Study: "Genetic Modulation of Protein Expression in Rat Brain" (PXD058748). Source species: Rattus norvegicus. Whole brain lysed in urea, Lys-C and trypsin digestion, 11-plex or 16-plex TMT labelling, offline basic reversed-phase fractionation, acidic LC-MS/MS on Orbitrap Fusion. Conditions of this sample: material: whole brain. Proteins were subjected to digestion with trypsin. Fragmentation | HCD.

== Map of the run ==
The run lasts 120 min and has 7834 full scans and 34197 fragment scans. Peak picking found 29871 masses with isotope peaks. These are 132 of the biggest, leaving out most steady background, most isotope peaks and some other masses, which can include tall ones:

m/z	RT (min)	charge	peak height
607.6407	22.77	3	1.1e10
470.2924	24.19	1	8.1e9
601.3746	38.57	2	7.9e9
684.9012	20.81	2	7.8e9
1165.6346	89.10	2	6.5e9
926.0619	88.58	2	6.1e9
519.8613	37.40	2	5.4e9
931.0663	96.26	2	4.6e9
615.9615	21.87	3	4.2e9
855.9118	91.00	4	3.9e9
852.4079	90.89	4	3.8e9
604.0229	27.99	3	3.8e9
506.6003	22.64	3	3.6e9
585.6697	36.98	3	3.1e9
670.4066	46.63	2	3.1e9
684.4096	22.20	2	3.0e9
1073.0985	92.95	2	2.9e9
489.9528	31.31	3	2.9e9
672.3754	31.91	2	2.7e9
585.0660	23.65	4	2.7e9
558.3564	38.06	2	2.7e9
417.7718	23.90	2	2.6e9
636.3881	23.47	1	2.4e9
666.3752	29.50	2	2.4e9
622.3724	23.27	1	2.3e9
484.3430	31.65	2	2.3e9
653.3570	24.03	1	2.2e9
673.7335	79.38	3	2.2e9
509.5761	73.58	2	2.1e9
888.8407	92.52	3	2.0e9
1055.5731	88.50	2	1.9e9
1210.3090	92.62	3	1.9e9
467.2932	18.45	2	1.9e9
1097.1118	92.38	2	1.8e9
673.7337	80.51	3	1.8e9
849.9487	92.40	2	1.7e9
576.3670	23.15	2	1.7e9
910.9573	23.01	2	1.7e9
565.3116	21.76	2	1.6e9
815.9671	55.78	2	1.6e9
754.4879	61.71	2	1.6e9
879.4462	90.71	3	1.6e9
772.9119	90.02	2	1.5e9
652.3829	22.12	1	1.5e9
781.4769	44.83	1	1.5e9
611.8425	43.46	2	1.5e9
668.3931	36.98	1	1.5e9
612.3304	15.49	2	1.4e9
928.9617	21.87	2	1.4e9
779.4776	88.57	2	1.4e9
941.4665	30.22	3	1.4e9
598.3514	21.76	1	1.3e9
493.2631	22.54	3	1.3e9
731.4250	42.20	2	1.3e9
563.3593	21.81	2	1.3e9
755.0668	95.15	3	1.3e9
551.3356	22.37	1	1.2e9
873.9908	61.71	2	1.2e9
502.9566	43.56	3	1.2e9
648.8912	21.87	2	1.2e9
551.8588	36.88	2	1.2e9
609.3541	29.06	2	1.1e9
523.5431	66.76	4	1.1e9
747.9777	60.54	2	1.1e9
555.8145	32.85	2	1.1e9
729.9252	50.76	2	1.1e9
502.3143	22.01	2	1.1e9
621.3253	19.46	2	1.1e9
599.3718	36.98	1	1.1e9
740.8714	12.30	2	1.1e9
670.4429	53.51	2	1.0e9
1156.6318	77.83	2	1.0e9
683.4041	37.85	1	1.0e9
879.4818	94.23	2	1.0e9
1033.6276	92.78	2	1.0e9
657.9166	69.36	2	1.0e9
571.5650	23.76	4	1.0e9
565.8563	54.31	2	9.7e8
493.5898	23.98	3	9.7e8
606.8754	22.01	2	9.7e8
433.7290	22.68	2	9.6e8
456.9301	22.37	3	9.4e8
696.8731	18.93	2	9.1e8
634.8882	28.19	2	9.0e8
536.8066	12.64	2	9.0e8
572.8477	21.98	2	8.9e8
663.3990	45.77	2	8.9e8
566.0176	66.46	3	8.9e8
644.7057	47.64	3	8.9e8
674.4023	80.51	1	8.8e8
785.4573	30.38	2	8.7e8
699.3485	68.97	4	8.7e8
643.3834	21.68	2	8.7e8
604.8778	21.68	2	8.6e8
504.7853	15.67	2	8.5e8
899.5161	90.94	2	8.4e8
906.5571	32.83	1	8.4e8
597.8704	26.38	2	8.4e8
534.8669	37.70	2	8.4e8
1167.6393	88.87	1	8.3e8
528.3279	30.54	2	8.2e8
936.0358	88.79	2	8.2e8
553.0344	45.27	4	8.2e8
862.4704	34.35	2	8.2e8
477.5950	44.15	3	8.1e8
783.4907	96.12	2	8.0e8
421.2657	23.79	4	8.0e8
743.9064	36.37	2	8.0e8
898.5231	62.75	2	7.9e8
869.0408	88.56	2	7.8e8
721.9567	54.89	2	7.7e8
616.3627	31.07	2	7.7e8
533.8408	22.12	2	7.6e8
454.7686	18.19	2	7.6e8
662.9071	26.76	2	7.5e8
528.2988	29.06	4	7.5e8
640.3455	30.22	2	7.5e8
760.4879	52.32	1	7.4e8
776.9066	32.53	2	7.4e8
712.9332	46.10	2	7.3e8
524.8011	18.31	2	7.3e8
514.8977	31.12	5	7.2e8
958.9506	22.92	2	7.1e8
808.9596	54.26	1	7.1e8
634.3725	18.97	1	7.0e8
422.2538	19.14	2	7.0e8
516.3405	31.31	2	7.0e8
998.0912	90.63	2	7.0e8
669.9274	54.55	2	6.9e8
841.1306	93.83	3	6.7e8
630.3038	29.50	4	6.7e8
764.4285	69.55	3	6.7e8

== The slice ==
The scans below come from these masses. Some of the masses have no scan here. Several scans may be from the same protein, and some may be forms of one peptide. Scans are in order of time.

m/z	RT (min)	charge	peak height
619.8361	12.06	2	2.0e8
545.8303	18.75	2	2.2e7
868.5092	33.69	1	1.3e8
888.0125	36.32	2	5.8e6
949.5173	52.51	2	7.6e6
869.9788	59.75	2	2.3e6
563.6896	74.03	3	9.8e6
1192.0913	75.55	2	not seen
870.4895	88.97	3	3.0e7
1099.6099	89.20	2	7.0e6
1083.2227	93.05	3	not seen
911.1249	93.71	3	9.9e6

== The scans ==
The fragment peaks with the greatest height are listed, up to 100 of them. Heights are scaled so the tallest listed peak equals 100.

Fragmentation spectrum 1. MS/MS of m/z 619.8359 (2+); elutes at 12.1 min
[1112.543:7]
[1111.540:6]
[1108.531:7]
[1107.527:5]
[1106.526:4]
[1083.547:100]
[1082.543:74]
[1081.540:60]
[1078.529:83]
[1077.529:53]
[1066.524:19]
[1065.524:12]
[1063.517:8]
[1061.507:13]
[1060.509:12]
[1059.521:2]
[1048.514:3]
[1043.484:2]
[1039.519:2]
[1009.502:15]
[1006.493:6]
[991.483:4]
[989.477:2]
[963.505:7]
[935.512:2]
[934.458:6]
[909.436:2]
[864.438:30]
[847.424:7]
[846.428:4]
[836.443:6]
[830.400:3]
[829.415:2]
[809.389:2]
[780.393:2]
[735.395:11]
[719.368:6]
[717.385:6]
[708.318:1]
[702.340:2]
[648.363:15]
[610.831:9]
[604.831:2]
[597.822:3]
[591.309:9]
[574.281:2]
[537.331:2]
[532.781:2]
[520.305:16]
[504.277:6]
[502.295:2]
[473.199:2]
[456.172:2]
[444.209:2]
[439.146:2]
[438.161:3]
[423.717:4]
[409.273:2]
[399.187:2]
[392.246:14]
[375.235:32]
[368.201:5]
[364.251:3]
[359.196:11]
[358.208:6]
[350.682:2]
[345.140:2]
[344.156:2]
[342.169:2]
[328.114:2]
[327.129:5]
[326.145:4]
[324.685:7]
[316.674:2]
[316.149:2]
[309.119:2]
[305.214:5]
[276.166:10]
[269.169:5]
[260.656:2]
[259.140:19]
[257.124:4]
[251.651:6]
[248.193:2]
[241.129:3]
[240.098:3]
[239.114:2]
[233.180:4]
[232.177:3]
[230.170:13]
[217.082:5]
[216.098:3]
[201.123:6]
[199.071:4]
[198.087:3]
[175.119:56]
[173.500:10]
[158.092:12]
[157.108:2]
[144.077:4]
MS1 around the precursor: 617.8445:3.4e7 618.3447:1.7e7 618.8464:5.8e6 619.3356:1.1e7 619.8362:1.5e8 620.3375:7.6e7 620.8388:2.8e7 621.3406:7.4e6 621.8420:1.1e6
Fragment matches:
157.11	y1-H2O
158.09	y1-NH3
175.12	y1
259.14	y2-NH3
276.17	y2
305.21	whole tag
316.15	internal SEV
326.15	internal QQS-H2O
327.13	internal QSE-H2O
344.16	internal QQS
345.14	internal QSE
358.21	y3-NH3
364.25	a1
375.24	y3
392.25	b1
444.21	internal QSEV
473.20	internal QQSE
502.30	b2-H2O
504.28	y4
520.31	b2
574.28	y5-NH3
591.31	y5
610.83	parent-H2O^2
648.36	b3
702.34	y6-NH3
717.39	b4-H2O
719.37	y6
735.40	b4
829.42	y7-H2O
830.40	y7-NH3
836.44	a5
846.43	b5-H2O
847.42	y7
864.44	b5
935.51	a6
963.51	b6
Likeliest peptide: (tmtpro)-SQQSEVTR
Conf.: near certain, 99%
Alternative assignments: none found
From: SH3 domain-binding glutamic acid-rich-like protein 3 (Sh3bgrl3, B2RZ27)

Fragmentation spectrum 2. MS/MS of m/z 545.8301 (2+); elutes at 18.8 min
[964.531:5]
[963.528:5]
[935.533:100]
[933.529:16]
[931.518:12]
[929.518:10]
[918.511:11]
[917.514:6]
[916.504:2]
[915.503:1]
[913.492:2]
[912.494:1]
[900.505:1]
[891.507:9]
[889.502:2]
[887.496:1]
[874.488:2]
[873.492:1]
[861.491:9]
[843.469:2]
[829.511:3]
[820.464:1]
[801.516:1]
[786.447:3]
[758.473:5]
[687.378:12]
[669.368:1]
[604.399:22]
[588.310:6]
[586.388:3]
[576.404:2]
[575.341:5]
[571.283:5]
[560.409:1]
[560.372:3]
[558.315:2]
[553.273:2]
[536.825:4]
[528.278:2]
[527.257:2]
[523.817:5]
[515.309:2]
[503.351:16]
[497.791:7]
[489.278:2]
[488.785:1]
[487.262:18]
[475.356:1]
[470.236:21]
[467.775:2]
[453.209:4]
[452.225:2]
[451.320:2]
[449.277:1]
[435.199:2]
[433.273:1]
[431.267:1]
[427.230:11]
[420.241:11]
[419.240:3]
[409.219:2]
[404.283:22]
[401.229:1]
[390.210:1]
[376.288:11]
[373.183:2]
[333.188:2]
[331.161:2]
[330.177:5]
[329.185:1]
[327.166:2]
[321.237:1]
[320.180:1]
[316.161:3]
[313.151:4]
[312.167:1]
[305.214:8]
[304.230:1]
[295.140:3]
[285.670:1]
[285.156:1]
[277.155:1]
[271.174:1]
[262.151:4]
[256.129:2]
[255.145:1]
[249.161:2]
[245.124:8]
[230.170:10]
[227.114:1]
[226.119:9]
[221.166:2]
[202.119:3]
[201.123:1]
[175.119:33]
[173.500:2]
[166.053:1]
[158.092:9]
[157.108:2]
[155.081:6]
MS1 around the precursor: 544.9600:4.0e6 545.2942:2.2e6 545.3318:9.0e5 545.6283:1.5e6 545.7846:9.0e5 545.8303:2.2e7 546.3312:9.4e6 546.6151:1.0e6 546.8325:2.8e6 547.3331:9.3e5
Fragment matches:
157.11	y1-H2O
158.09	y1-NH3
175.12	y1
226.12	internal PGA
245.12	y2-NH3
256.13	internal TPG
262.15	y2
305.21	whole tag
313.15	internal PGAS
316.16	y3-NH3
327.17	internal TPGA
333.19	y3
373.18	y4-NH3
376.29	a1
390.21	y4
404.28	b1
470.24	y5-NH3
475.36	a2
487.26	y5
503.35	b2
536.83	parent-H2O^2
571.28	y6-NH3
576.40	a3
586.39	b3-H2O
588.31	y6
604.40	b3
669.37	y7-H2O
687.38	y7
758.47	b5
801.52	a6
829.51	b6
Likeliest peptide: (tmtpro)-VVTPGASR
Conf.: near certain, 99%
Alternative assignments: none found
From: SRC kinase signaling inhibitor 1 (Srcin1, Q9QXY2)

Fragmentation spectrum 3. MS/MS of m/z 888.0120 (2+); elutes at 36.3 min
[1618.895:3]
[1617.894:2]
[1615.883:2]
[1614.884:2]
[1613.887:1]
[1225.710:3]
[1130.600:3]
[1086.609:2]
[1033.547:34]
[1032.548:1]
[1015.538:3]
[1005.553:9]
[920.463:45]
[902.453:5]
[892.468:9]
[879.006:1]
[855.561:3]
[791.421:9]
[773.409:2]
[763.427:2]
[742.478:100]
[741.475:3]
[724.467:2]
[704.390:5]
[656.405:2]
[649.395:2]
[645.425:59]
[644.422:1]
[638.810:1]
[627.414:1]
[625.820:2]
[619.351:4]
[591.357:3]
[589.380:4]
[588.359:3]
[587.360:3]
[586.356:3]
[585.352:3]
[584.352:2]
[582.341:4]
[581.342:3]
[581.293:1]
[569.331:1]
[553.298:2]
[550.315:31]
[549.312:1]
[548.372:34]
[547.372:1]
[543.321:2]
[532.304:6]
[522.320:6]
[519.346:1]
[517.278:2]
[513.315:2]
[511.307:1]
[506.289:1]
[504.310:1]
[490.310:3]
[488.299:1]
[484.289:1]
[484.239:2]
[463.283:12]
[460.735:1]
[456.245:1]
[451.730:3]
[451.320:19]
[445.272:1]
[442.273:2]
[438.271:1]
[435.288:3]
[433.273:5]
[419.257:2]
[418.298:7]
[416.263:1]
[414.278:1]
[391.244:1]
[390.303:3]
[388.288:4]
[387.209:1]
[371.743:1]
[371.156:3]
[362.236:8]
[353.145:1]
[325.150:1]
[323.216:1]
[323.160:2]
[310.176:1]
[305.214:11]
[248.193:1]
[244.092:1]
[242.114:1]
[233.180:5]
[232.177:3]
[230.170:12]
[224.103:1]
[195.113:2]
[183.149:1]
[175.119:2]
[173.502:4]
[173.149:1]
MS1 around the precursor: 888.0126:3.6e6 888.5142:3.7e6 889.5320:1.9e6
Fragment matches:
195.11	internal PP
224.10	internal SPG-H2O
242.11	internal SPG
305.21	whole tag
362.24	b1
371.16	internal PGSE
435.29	a2
445.27	b2-H2O
451.32	y1
463.28	b2
484.24	internal PGSEL
484.29	y6-NH3^2
522.32	a3
532.30	b3-H2O
548.37	y2
550.32	b3
581.29	internal PGSELP
627.41	y3-H2O
645.43	y3
704.39	b5
724.47	y4-H2O
742.48	y4
763.43	a6
773.41	b6-H2O
791.42	b6
855.56	y5
879.01	parent-H2O^2
892.47	a7
902.45	b7-H2O
920.46	b7
1005.55	a8
1015.54	b8-H2O
1033.55	b8
1130.60	b9
1225.71	y9
Likeliest peptide: (tmtpro)-GTSPGSELPPPK(tmtpro)
Conf.: near certain, 99%
Alternative assignments: none found
From: Protein PRRC2A (Prrc2a, Q6MG48)

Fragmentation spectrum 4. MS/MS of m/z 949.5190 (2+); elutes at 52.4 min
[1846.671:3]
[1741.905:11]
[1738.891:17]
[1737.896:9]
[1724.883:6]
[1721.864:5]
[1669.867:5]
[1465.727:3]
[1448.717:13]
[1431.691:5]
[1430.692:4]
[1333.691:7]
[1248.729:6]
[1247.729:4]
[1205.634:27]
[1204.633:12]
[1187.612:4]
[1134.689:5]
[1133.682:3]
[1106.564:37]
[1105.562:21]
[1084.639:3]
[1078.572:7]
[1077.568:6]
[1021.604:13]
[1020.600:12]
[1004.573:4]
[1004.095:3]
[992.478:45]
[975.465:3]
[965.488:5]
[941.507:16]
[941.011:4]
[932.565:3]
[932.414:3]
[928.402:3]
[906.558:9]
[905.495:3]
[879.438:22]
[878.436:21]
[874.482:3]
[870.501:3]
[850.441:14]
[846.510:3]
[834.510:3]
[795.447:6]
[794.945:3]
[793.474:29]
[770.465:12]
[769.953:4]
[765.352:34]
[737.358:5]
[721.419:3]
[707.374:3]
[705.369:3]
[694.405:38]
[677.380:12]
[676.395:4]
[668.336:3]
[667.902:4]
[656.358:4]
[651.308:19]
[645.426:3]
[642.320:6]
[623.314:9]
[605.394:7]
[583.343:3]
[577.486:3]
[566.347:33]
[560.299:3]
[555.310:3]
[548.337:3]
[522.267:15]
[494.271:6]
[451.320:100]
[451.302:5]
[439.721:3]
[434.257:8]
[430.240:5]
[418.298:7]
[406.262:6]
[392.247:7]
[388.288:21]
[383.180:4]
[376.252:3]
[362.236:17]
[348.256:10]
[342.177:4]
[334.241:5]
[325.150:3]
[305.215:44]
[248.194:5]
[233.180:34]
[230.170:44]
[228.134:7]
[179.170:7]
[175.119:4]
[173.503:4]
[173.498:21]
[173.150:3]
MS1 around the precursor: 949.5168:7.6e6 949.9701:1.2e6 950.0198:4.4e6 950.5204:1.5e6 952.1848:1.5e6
Fragment matches:
228.13	internal NL
305.22	whole tag
334.24	a1
342.18	internal NLN
362.24	b1
451.32	y1
494.27	a2
522.27	b2
548.34	y2-H2O
566.35	y2
623.31	a3
651.31	b3
676.40	y3-H2O
677.38	y3-NH3
694.41	y3
737.36	a4
765.35	b4
793.47	y4
850.44	a5
878.44	b5
879.44	b5 M+1
906.56	y5
941.01	parent-NH3^2
992.48	b6
1020.60	y6
1021.60	y6 M+1
1077.57	a7
1078.57	a7 M+1
1105.56	b7
1133.68	y7
1187.61	b8-NH3
1204.63	b8
1247.73	y8
1248.73	y8 M+1
1430.69	b10-NH3
1431.69	b10-NH3 M+1
Likeliest peptide: (tmtpro)-GC(cam)ENLNLVQDK(tmtpro)
Conf.: near certain, 99%
Alternative assignments: none found
From: Nuclear FMR1 interacting protein 2 (Nufip2, D3ZC82)

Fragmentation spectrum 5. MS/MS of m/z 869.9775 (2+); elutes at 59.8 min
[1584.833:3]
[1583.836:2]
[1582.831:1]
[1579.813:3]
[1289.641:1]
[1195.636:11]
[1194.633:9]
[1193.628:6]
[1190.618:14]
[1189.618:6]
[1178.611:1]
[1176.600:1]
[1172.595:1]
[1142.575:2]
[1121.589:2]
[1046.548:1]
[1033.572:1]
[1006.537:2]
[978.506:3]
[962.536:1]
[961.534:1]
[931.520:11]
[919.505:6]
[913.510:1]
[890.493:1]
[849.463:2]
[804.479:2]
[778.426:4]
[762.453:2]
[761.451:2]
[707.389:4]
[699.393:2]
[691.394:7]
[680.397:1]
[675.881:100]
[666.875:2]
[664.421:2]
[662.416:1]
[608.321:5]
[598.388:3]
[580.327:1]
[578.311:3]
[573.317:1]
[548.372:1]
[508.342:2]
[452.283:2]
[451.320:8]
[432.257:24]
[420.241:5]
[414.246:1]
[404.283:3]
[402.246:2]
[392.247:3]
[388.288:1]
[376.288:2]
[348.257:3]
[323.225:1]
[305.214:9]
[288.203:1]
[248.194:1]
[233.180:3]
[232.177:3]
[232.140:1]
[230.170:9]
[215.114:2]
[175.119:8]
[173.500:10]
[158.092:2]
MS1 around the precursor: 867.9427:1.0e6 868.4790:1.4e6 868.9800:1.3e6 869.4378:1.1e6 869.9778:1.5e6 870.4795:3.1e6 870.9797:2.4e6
Fragment matches:
305.21	whole tag
392.25	b1
451.32	y1
580.33	a3
598.39	y2
608.32	b3
707.39	b4
761.45	y3
778.43	b5
849.46	b6
890.49	y4
961.53	y5
962.54	y5 M+1
978.51	b7
Likeliest peptide: (tmtpro)-SSEVAAEYFK(tmtpro)
Conf.: very likely, 90%
Alternative assignments: none found
From: Sodium sulfate cotransporter-2 (Slc13a4, Q5EC47)

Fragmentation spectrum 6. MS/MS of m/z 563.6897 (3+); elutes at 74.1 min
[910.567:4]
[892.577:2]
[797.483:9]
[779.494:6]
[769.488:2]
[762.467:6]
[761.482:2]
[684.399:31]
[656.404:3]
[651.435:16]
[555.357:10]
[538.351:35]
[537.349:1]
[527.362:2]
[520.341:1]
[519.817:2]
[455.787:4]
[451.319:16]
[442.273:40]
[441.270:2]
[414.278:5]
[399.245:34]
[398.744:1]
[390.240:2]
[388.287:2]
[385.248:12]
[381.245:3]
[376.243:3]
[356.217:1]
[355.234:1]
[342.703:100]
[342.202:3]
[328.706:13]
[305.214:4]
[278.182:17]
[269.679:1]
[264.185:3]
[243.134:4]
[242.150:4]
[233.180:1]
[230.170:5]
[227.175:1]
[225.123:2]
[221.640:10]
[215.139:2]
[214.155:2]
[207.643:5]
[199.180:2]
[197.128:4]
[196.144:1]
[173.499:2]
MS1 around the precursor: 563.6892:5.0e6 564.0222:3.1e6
Fragment matches:
199.18	internal IL-CO
214.16	internal LQ-CO
215.14	internal LE-CO
221.64	b1^2
225.12	internal LE-H2O
227.18	internal IL
242.15	internal LQ
243.13	internal LE
269.68	y2^2
278.18	b2^2
305.21	whole tag
342.70	b3^2
355.23	internal ILQ
356.22	internal LEI
381.25	y4-H2O^2
390.24	b4-H2O^2
399.25	b4^2
414.28	a1
442.27	b1
451.32	y1
455.79	b5^2
519.82	b6^2
520.34	y2-H2O
527.36	a2
537.35	b2-H2O
538.35	y2
555.36	b2
651.44	y3
656.40	a3
684.40	b3
761.48	y4-H2O
762.47	y4-NH3
769.49	a4
779.49	y4
797.48	b4
892.58	y5
910.57	b5
Likeliest peptide: (tmtpro)-HLEILQLSK(tmtpro)
Conf.: near certain, 99%
Alternative assignments: none found
From: Leucine-rich repeat-containing protein 4B (Lrrc4b, P0CC10)

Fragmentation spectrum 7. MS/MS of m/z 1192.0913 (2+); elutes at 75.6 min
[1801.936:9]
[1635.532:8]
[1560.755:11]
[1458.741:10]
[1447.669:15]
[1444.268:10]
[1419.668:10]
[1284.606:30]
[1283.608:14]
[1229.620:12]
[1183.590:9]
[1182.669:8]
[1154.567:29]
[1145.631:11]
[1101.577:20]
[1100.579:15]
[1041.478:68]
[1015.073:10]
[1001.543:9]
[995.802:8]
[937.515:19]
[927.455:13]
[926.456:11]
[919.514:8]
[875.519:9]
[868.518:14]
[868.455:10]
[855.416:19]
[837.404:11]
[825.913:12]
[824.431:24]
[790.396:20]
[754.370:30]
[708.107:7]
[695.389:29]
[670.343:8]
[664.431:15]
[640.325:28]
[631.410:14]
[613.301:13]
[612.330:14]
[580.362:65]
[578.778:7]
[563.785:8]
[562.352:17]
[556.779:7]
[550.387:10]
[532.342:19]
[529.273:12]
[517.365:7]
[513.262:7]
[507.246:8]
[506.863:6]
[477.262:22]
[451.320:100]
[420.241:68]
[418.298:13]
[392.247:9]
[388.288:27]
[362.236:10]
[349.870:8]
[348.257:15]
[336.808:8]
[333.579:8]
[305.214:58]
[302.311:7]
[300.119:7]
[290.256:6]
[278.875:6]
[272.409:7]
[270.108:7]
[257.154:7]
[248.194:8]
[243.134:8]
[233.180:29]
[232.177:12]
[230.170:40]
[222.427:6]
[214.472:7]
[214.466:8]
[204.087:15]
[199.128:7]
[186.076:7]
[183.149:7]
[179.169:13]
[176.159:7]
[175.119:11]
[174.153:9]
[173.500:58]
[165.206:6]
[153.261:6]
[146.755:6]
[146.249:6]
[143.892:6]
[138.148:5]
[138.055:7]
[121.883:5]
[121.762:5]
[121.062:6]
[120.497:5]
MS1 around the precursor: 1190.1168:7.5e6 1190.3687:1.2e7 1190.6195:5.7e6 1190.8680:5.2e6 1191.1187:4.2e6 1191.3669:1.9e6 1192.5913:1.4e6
Fragment matches:
243.13	internal IE
305.21	whole tag
392.25	a1
420.24	b1
451.32	y1
477.26	b2
562.35	y2-H2O
580.36	y2
612.33	a3
640.33	b3
695.39	y3
754.37	b4
824.43	y4
837.40	b5-H2O
855.42	b5
926.46	b6
927.46	b6 M+1
937.52	y5
1041.48	b7
1100.58	y6
1101.58	y6 M+1
1154.57	b8
1183.59	parent-NH3^2
1229.62	y7
1283.61	b9
Likeliest peptide: (tmtpro)-DGYNTADIEYLEDEK(tmtpro)
Conf.: near certain, 99%
Alternative assignments: none found
From: LON peptidase N-terminal domain and ring finger 2 (Lonrf2, D3ZX48)

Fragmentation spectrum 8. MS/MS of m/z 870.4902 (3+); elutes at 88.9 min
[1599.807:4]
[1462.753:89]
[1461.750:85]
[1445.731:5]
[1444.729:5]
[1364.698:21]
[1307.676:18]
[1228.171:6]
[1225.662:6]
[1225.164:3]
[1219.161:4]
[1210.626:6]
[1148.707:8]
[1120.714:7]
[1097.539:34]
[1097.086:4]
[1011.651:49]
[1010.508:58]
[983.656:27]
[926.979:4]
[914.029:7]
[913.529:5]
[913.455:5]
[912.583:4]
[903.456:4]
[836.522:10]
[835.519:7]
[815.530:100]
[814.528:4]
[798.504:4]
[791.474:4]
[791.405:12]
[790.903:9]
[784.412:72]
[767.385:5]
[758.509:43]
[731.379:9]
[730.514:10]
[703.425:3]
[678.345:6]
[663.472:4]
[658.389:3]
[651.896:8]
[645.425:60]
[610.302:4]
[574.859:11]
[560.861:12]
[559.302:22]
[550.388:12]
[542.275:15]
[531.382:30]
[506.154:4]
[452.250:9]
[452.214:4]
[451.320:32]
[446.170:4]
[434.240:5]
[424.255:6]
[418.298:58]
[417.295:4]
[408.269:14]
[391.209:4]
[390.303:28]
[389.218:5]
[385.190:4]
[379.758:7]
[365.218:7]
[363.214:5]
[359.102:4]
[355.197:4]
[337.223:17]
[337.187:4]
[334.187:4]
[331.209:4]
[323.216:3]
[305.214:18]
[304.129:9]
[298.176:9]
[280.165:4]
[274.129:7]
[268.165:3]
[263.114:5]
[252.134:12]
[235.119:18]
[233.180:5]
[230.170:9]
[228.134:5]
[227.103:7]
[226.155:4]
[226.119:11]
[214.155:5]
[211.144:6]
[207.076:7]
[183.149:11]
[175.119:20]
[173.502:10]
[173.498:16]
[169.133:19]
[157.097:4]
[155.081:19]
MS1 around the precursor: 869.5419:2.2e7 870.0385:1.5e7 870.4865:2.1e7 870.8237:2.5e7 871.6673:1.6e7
Fragment matches:
155.08	internal GP
157.10	internal GV
175.12	y1
183.15	internal PL-CO
211.14	internal PL
226.12	internal PQ
227.10	internal PE
228.13	internal IN
235.12	internal HP
252.13	internal PGP
268.17	internal LGP
280.17	internal PLS-H2O
298.18	internal PLS
305.21	whole tag
331.21	y3
334.19	internal PVH
355.20	internal GPLS
365.22	internal PGPL
385.19	internal PMGV
390.30	a1
391.21	internal GPVH
418.30	b1
452.21	internal PEPQ
452.25	internal PGPLS
531.38	b2
542.28	y5-NH3
559.30	y5
574.86	b8^2
610.30	internal PQPMGV
645.43	b3
651.90	b10^2
730.51	a4
731.38	y14^2
758.51	b4
767.39	y7-NH3
784.41	y7
790.90	y15-H2O^2
791.41	y15-H2O^2 M+1
791.47	b13-H2O^2
798.50	b5-NH3
815.53	b5
912.58	b6
913.46	y8
913.53	b15^2
914.03	b15^2 M+1
983.66	a7
1010.51	y9
1011.65	b7
1097.54	y10
1120.71	a8
1148.71	b8
1210.63	y11
1307.68	y12
1364.70	y13
1444.73	y14-NH3
1445.73	y14-NH3 M+1
1461.75	y14
1462.75	y14 M+1
Likeliest peptide: (tmtpro)-IINLGPVHPGPLSPEPQPMGVR
Conf.: near certain, 99%
Alternative assignments: none found
From: Type 1 phosphatidylinositol 4,5-bisphosphate 4-phosphatase (Pip4p1, Q5PPM8)

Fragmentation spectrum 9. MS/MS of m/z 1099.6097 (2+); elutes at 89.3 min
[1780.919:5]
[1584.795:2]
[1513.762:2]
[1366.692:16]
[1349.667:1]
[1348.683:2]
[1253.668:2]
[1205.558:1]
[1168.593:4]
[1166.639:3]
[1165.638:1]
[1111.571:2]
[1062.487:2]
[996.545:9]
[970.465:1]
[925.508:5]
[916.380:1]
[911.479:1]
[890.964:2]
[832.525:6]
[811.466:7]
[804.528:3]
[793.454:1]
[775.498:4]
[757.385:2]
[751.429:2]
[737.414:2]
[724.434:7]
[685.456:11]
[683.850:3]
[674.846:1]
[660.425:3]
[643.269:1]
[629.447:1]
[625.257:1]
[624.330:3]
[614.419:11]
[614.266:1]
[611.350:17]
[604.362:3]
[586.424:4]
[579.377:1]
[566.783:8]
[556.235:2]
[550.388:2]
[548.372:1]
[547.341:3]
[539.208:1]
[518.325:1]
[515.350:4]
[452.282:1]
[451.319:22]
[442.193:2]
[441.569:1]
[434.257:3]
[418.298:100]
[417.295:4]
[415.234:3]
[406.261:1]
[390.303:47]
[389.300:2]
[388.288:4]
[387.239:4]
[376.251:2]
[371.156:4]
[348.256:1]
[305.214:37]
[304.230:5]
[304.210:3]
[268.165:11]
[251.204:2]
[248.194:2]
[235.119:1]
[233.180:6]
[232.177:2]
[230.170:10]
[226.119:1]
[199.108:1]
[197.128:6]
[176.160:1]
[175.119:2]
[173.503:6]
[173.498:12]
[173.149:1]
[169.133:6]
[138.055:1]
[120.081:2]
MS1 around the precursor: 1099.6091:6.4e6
Fragment matches:
120.08	Imm-F
169.13	internal PV-CO
197.13	internal PV
199.11	internal PT
268.17	internal PVA
305.21	whole tag
371.16	internal PTGD
390.30	a1
415.23	internal PVAF
418.30	b1
442.19	internal PTGDA
451.32	y1
515.35	b2
556.24	internal PTGDAN
586.42	a3
611.35	y2
614.42	b3
674.85	y10-H2O^2
683.85	y10^2
685.46	b4
724.43	y3
757.39	y11^2
793.45	y4-H2O
804.53	a5
811.47	y4
832.53	b5
890.96	y14^2
925.51	y5
996.55	y6
1111.57	y7
1168.59	y8
1348.68	y10-H2O
1349.67	y10-NH3
1366.69	y10
1513.76	y11
1584.80	y12
1780.92	y14
Likeliest peptide: (tmtpro)-IPVAFPTGDANSLC(cam)K(tmtpro)
Conf.: near certain, 99%
Alternative assignments: none found
From: DmX-like protein 1 (Dmxl1, A0A8I5ZU67)

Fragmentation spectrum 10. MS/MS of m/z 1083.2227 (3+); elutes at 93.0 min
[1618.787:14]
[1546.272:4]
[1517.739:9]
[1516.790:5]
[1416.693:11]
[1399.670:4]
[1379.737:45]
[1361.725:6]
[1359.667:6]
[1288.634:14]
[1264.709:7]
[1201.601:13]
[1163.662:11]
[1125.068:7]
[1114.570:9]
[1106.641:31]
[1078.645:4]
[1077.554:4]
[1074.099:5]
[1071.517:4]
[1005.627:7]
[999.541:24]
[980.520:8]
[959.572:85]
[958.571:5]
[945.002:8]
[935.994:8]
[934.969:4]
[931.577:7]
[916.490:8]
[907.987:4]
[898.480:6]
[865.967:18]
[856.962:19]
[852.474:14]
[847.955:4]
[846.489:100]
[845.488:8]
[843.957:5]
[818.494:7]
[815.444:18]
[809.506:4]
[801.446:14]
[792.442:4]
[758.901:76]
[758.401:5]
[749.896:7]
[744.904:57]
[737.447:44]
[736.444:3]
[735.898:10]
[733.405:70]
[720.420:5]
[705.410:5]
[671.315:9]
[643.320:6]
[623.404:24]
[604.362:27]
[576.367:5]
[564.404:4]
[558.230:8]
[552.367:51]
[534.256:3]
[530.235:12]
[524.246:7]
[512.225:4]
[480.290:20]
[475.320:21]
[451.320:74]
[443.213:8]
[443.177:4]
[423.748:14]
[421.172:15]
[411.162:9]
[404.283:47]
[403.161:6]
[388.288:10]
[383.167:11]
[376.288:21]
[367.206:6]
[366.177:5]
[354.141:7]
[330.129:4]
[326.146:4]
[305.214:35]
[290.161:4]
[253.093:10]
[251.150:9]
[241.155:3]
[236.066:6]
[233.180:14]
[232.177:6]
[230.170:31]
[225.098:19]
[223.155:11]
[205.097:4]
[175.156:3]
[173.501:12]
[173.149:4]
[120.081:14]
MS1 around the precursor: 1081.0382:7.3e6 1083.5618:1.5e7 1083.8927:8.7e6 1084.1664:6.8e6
Fragment matches:
120.08	Imm-F
205.10	internal FG
223.16	internal HI-CO
225.10	internal DH-CO
251.15	internal HI
253.09	internal DH
305.21	whole tag
330.13	internal AEE
354.14	internal TDH
366.18	internal DHI
376.29	a1
404.28	b1
411.16	internal GTDH
421.17	internal FGTD
443.21	internal AEEL
451.32	y1
475.32	b2
552.37	y2
576.37	a3
604.36	b3
623.40	y3
705.41	a4
720.42	y4-NH3
733.41	b4
737.45	y4
749.90	b11-H2O^2
758.90	b11^2
815.44	b12^2
818.49	a5
846.49	b5
852.47	y5
856.96	b13-H2O^2
865.97	b13^2
916.49	b14^2
931.58	a6
934.97	y15^2
935.99	b15-H2O^2
945.00	b15^2
959.57	b6
980.52	b16^2
999.54	y6
1071.52	y18^2
1077.55	parent-NH3^3
1078.65	a7
1106.64	b7
1114.57	y7
1125.07	b19^2
1163.66	b8
1201.60	y8
1264.71	b9
1288.63	y9
1359.67	y10
1361.73	b10-H2O
1379.74	b10
1399.67	y11-NH3
1416.69	y11
1516.79	b11
1517.74	y12
1618.79	y13
Likeliest peptide: (tmtpro)-VAEELIFGTDHITTGASSDFDNATK(tmtpro)
Conf.: near certain, 99%
Alternative assignments: none found
From: ATP-dependent zinc metalloprotease YME1L1 (Yme1l1, Q925S8)

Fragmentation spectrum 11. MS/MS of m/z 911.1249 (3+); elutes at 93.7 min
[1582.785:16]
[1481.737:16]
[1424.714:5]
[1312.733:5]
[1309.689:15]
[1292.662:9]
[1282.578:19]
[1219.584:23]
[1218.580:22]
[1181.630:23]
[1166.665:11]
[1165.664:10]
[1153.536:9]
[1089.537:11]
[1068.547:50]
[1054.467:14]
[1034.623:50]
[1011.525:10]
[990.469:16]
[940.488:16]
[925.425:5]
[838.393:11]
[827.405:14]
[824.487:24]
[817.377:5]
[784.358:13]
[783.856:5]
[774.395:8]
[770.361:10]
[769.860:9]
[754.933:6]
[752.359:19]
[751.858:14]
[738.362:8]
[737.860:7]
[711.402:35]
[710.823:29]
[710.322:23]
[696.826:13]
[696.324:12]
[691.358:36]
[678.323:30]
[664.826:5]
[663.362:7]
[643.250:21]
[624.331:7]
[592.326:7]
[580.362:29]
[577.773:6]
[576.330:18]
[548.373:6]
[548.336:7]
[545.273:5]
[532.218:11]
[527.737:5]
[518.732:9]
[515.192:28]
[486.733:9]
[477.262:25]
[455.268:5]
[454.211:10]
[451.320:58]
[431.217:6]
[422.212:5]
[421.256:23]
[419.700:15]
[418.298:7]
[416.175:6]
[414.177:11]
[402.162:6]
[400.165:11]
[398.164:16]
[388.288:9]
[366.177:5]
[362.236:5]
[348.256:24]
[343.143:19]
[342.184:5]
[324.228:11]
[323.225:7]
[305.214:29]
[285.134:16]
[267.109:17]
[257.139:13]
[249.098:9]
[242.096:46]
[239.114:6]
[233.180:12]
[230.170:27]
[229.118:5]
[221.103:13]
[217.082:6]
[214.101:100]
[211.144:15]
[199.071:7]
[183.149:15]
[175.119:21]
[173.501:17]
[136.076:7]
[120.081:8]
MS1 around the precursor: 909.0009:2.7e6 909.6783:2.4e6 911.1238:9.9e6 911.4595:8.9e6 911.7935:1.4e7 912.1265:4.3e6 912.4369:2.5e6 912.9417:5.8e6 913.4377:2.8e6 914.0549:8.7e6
Fragment matches:
120.08	Imm-F
305.21	whole tag
324.23	internal PIL
342.18	internal MPI
362.24	b1
366.18	internal VEH
414.18	internal EHF
416.18	internal HFM
451.32	y1
455.27	internal MPIL
477.26	b2
548.34	a3
576.33	b3
580.36	y2
663.36	a4
691.36	b4
710.32	b10^2
710.82	b10^2 M+1
711.40	y3
774.40	b5-CH4SO
783.86	b11^2
824.49	y4
838.39	b5
925.43	b6
990.47	b7-CH4SO
1034.62	y6
1054.47	b7
1089.54	b8-CH4SO
1153.54	b8
1165.66	y7
1166.67	y7 M+1
1218.58	b9-CH4SO
1219.58	b9-CH4SO M+1
1282.58	b9
1312.73	y8
Likeliest peptide: (tmtpro)-GDVDM(ox)SEVEHFMPILMEK(tmtpro)
Conf.: near certain, 99%
Alternative assignments: none found
From: AP-1 complex subunit mu-1 (Ap1m1, Q32Q06)

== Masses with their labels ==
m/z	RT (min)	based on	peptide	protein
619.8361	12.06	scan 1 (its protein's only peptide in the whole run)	(tmtpro)-SQQSEVTR	Sh3bgrl3 (rests on one peptide)
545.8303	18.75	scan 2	(tmtpro)-VVTPGASR	Srcin1
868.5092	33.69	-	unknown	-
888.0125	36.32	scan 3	(tmtpro)-GTSPGSELPPPK(tmtpro)	Prrc2a
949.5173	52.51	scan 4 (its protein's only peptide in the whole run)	(tmtpro)-GC(cam)ENLNLVQDK(tmtpro)	Nufip2 (rests on one peptide)
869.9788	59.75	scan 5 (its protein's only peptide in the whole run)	(tmtpro)-SSEVAAEYFK(tmtpro)	Slc13a4 (rests on one peptide)
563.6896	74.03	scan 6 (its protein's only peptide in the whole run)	(tmtpro)-HLEILQLSK(tmtpro)	Lrrc4b (rests on one peptide)
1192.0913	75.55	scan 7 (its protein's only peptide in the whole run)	(tmtpro)-DGYNTADIEYLEDEK(tmtpro)	Lonrf2 (rests on one peptide)
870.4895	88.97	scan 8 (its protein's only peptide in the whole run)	(tmtpro)-IINLGPVHPGPLSPEPQPMGVR	Pip4p1 (rests on one peptide)
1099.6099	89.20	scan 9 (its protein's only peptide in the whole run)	(tmtpro)-IPVAFPTGDANSLC(cam)K(tmtpro)	Dmxl1 (rests on one peptide)
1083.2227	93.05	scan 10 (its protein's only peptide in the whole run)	(tmtpro)-VAEELIFGTDHITTGASSDFDNATK(tmtpro)	Yme1l1 (rests on one peptide)
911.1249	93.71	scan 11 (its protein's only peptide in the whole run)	(tmtpro)-GDVDM(ox)SEVEHFMPILMEK(tmtpro)	Ap1m1 (rests on one peptide)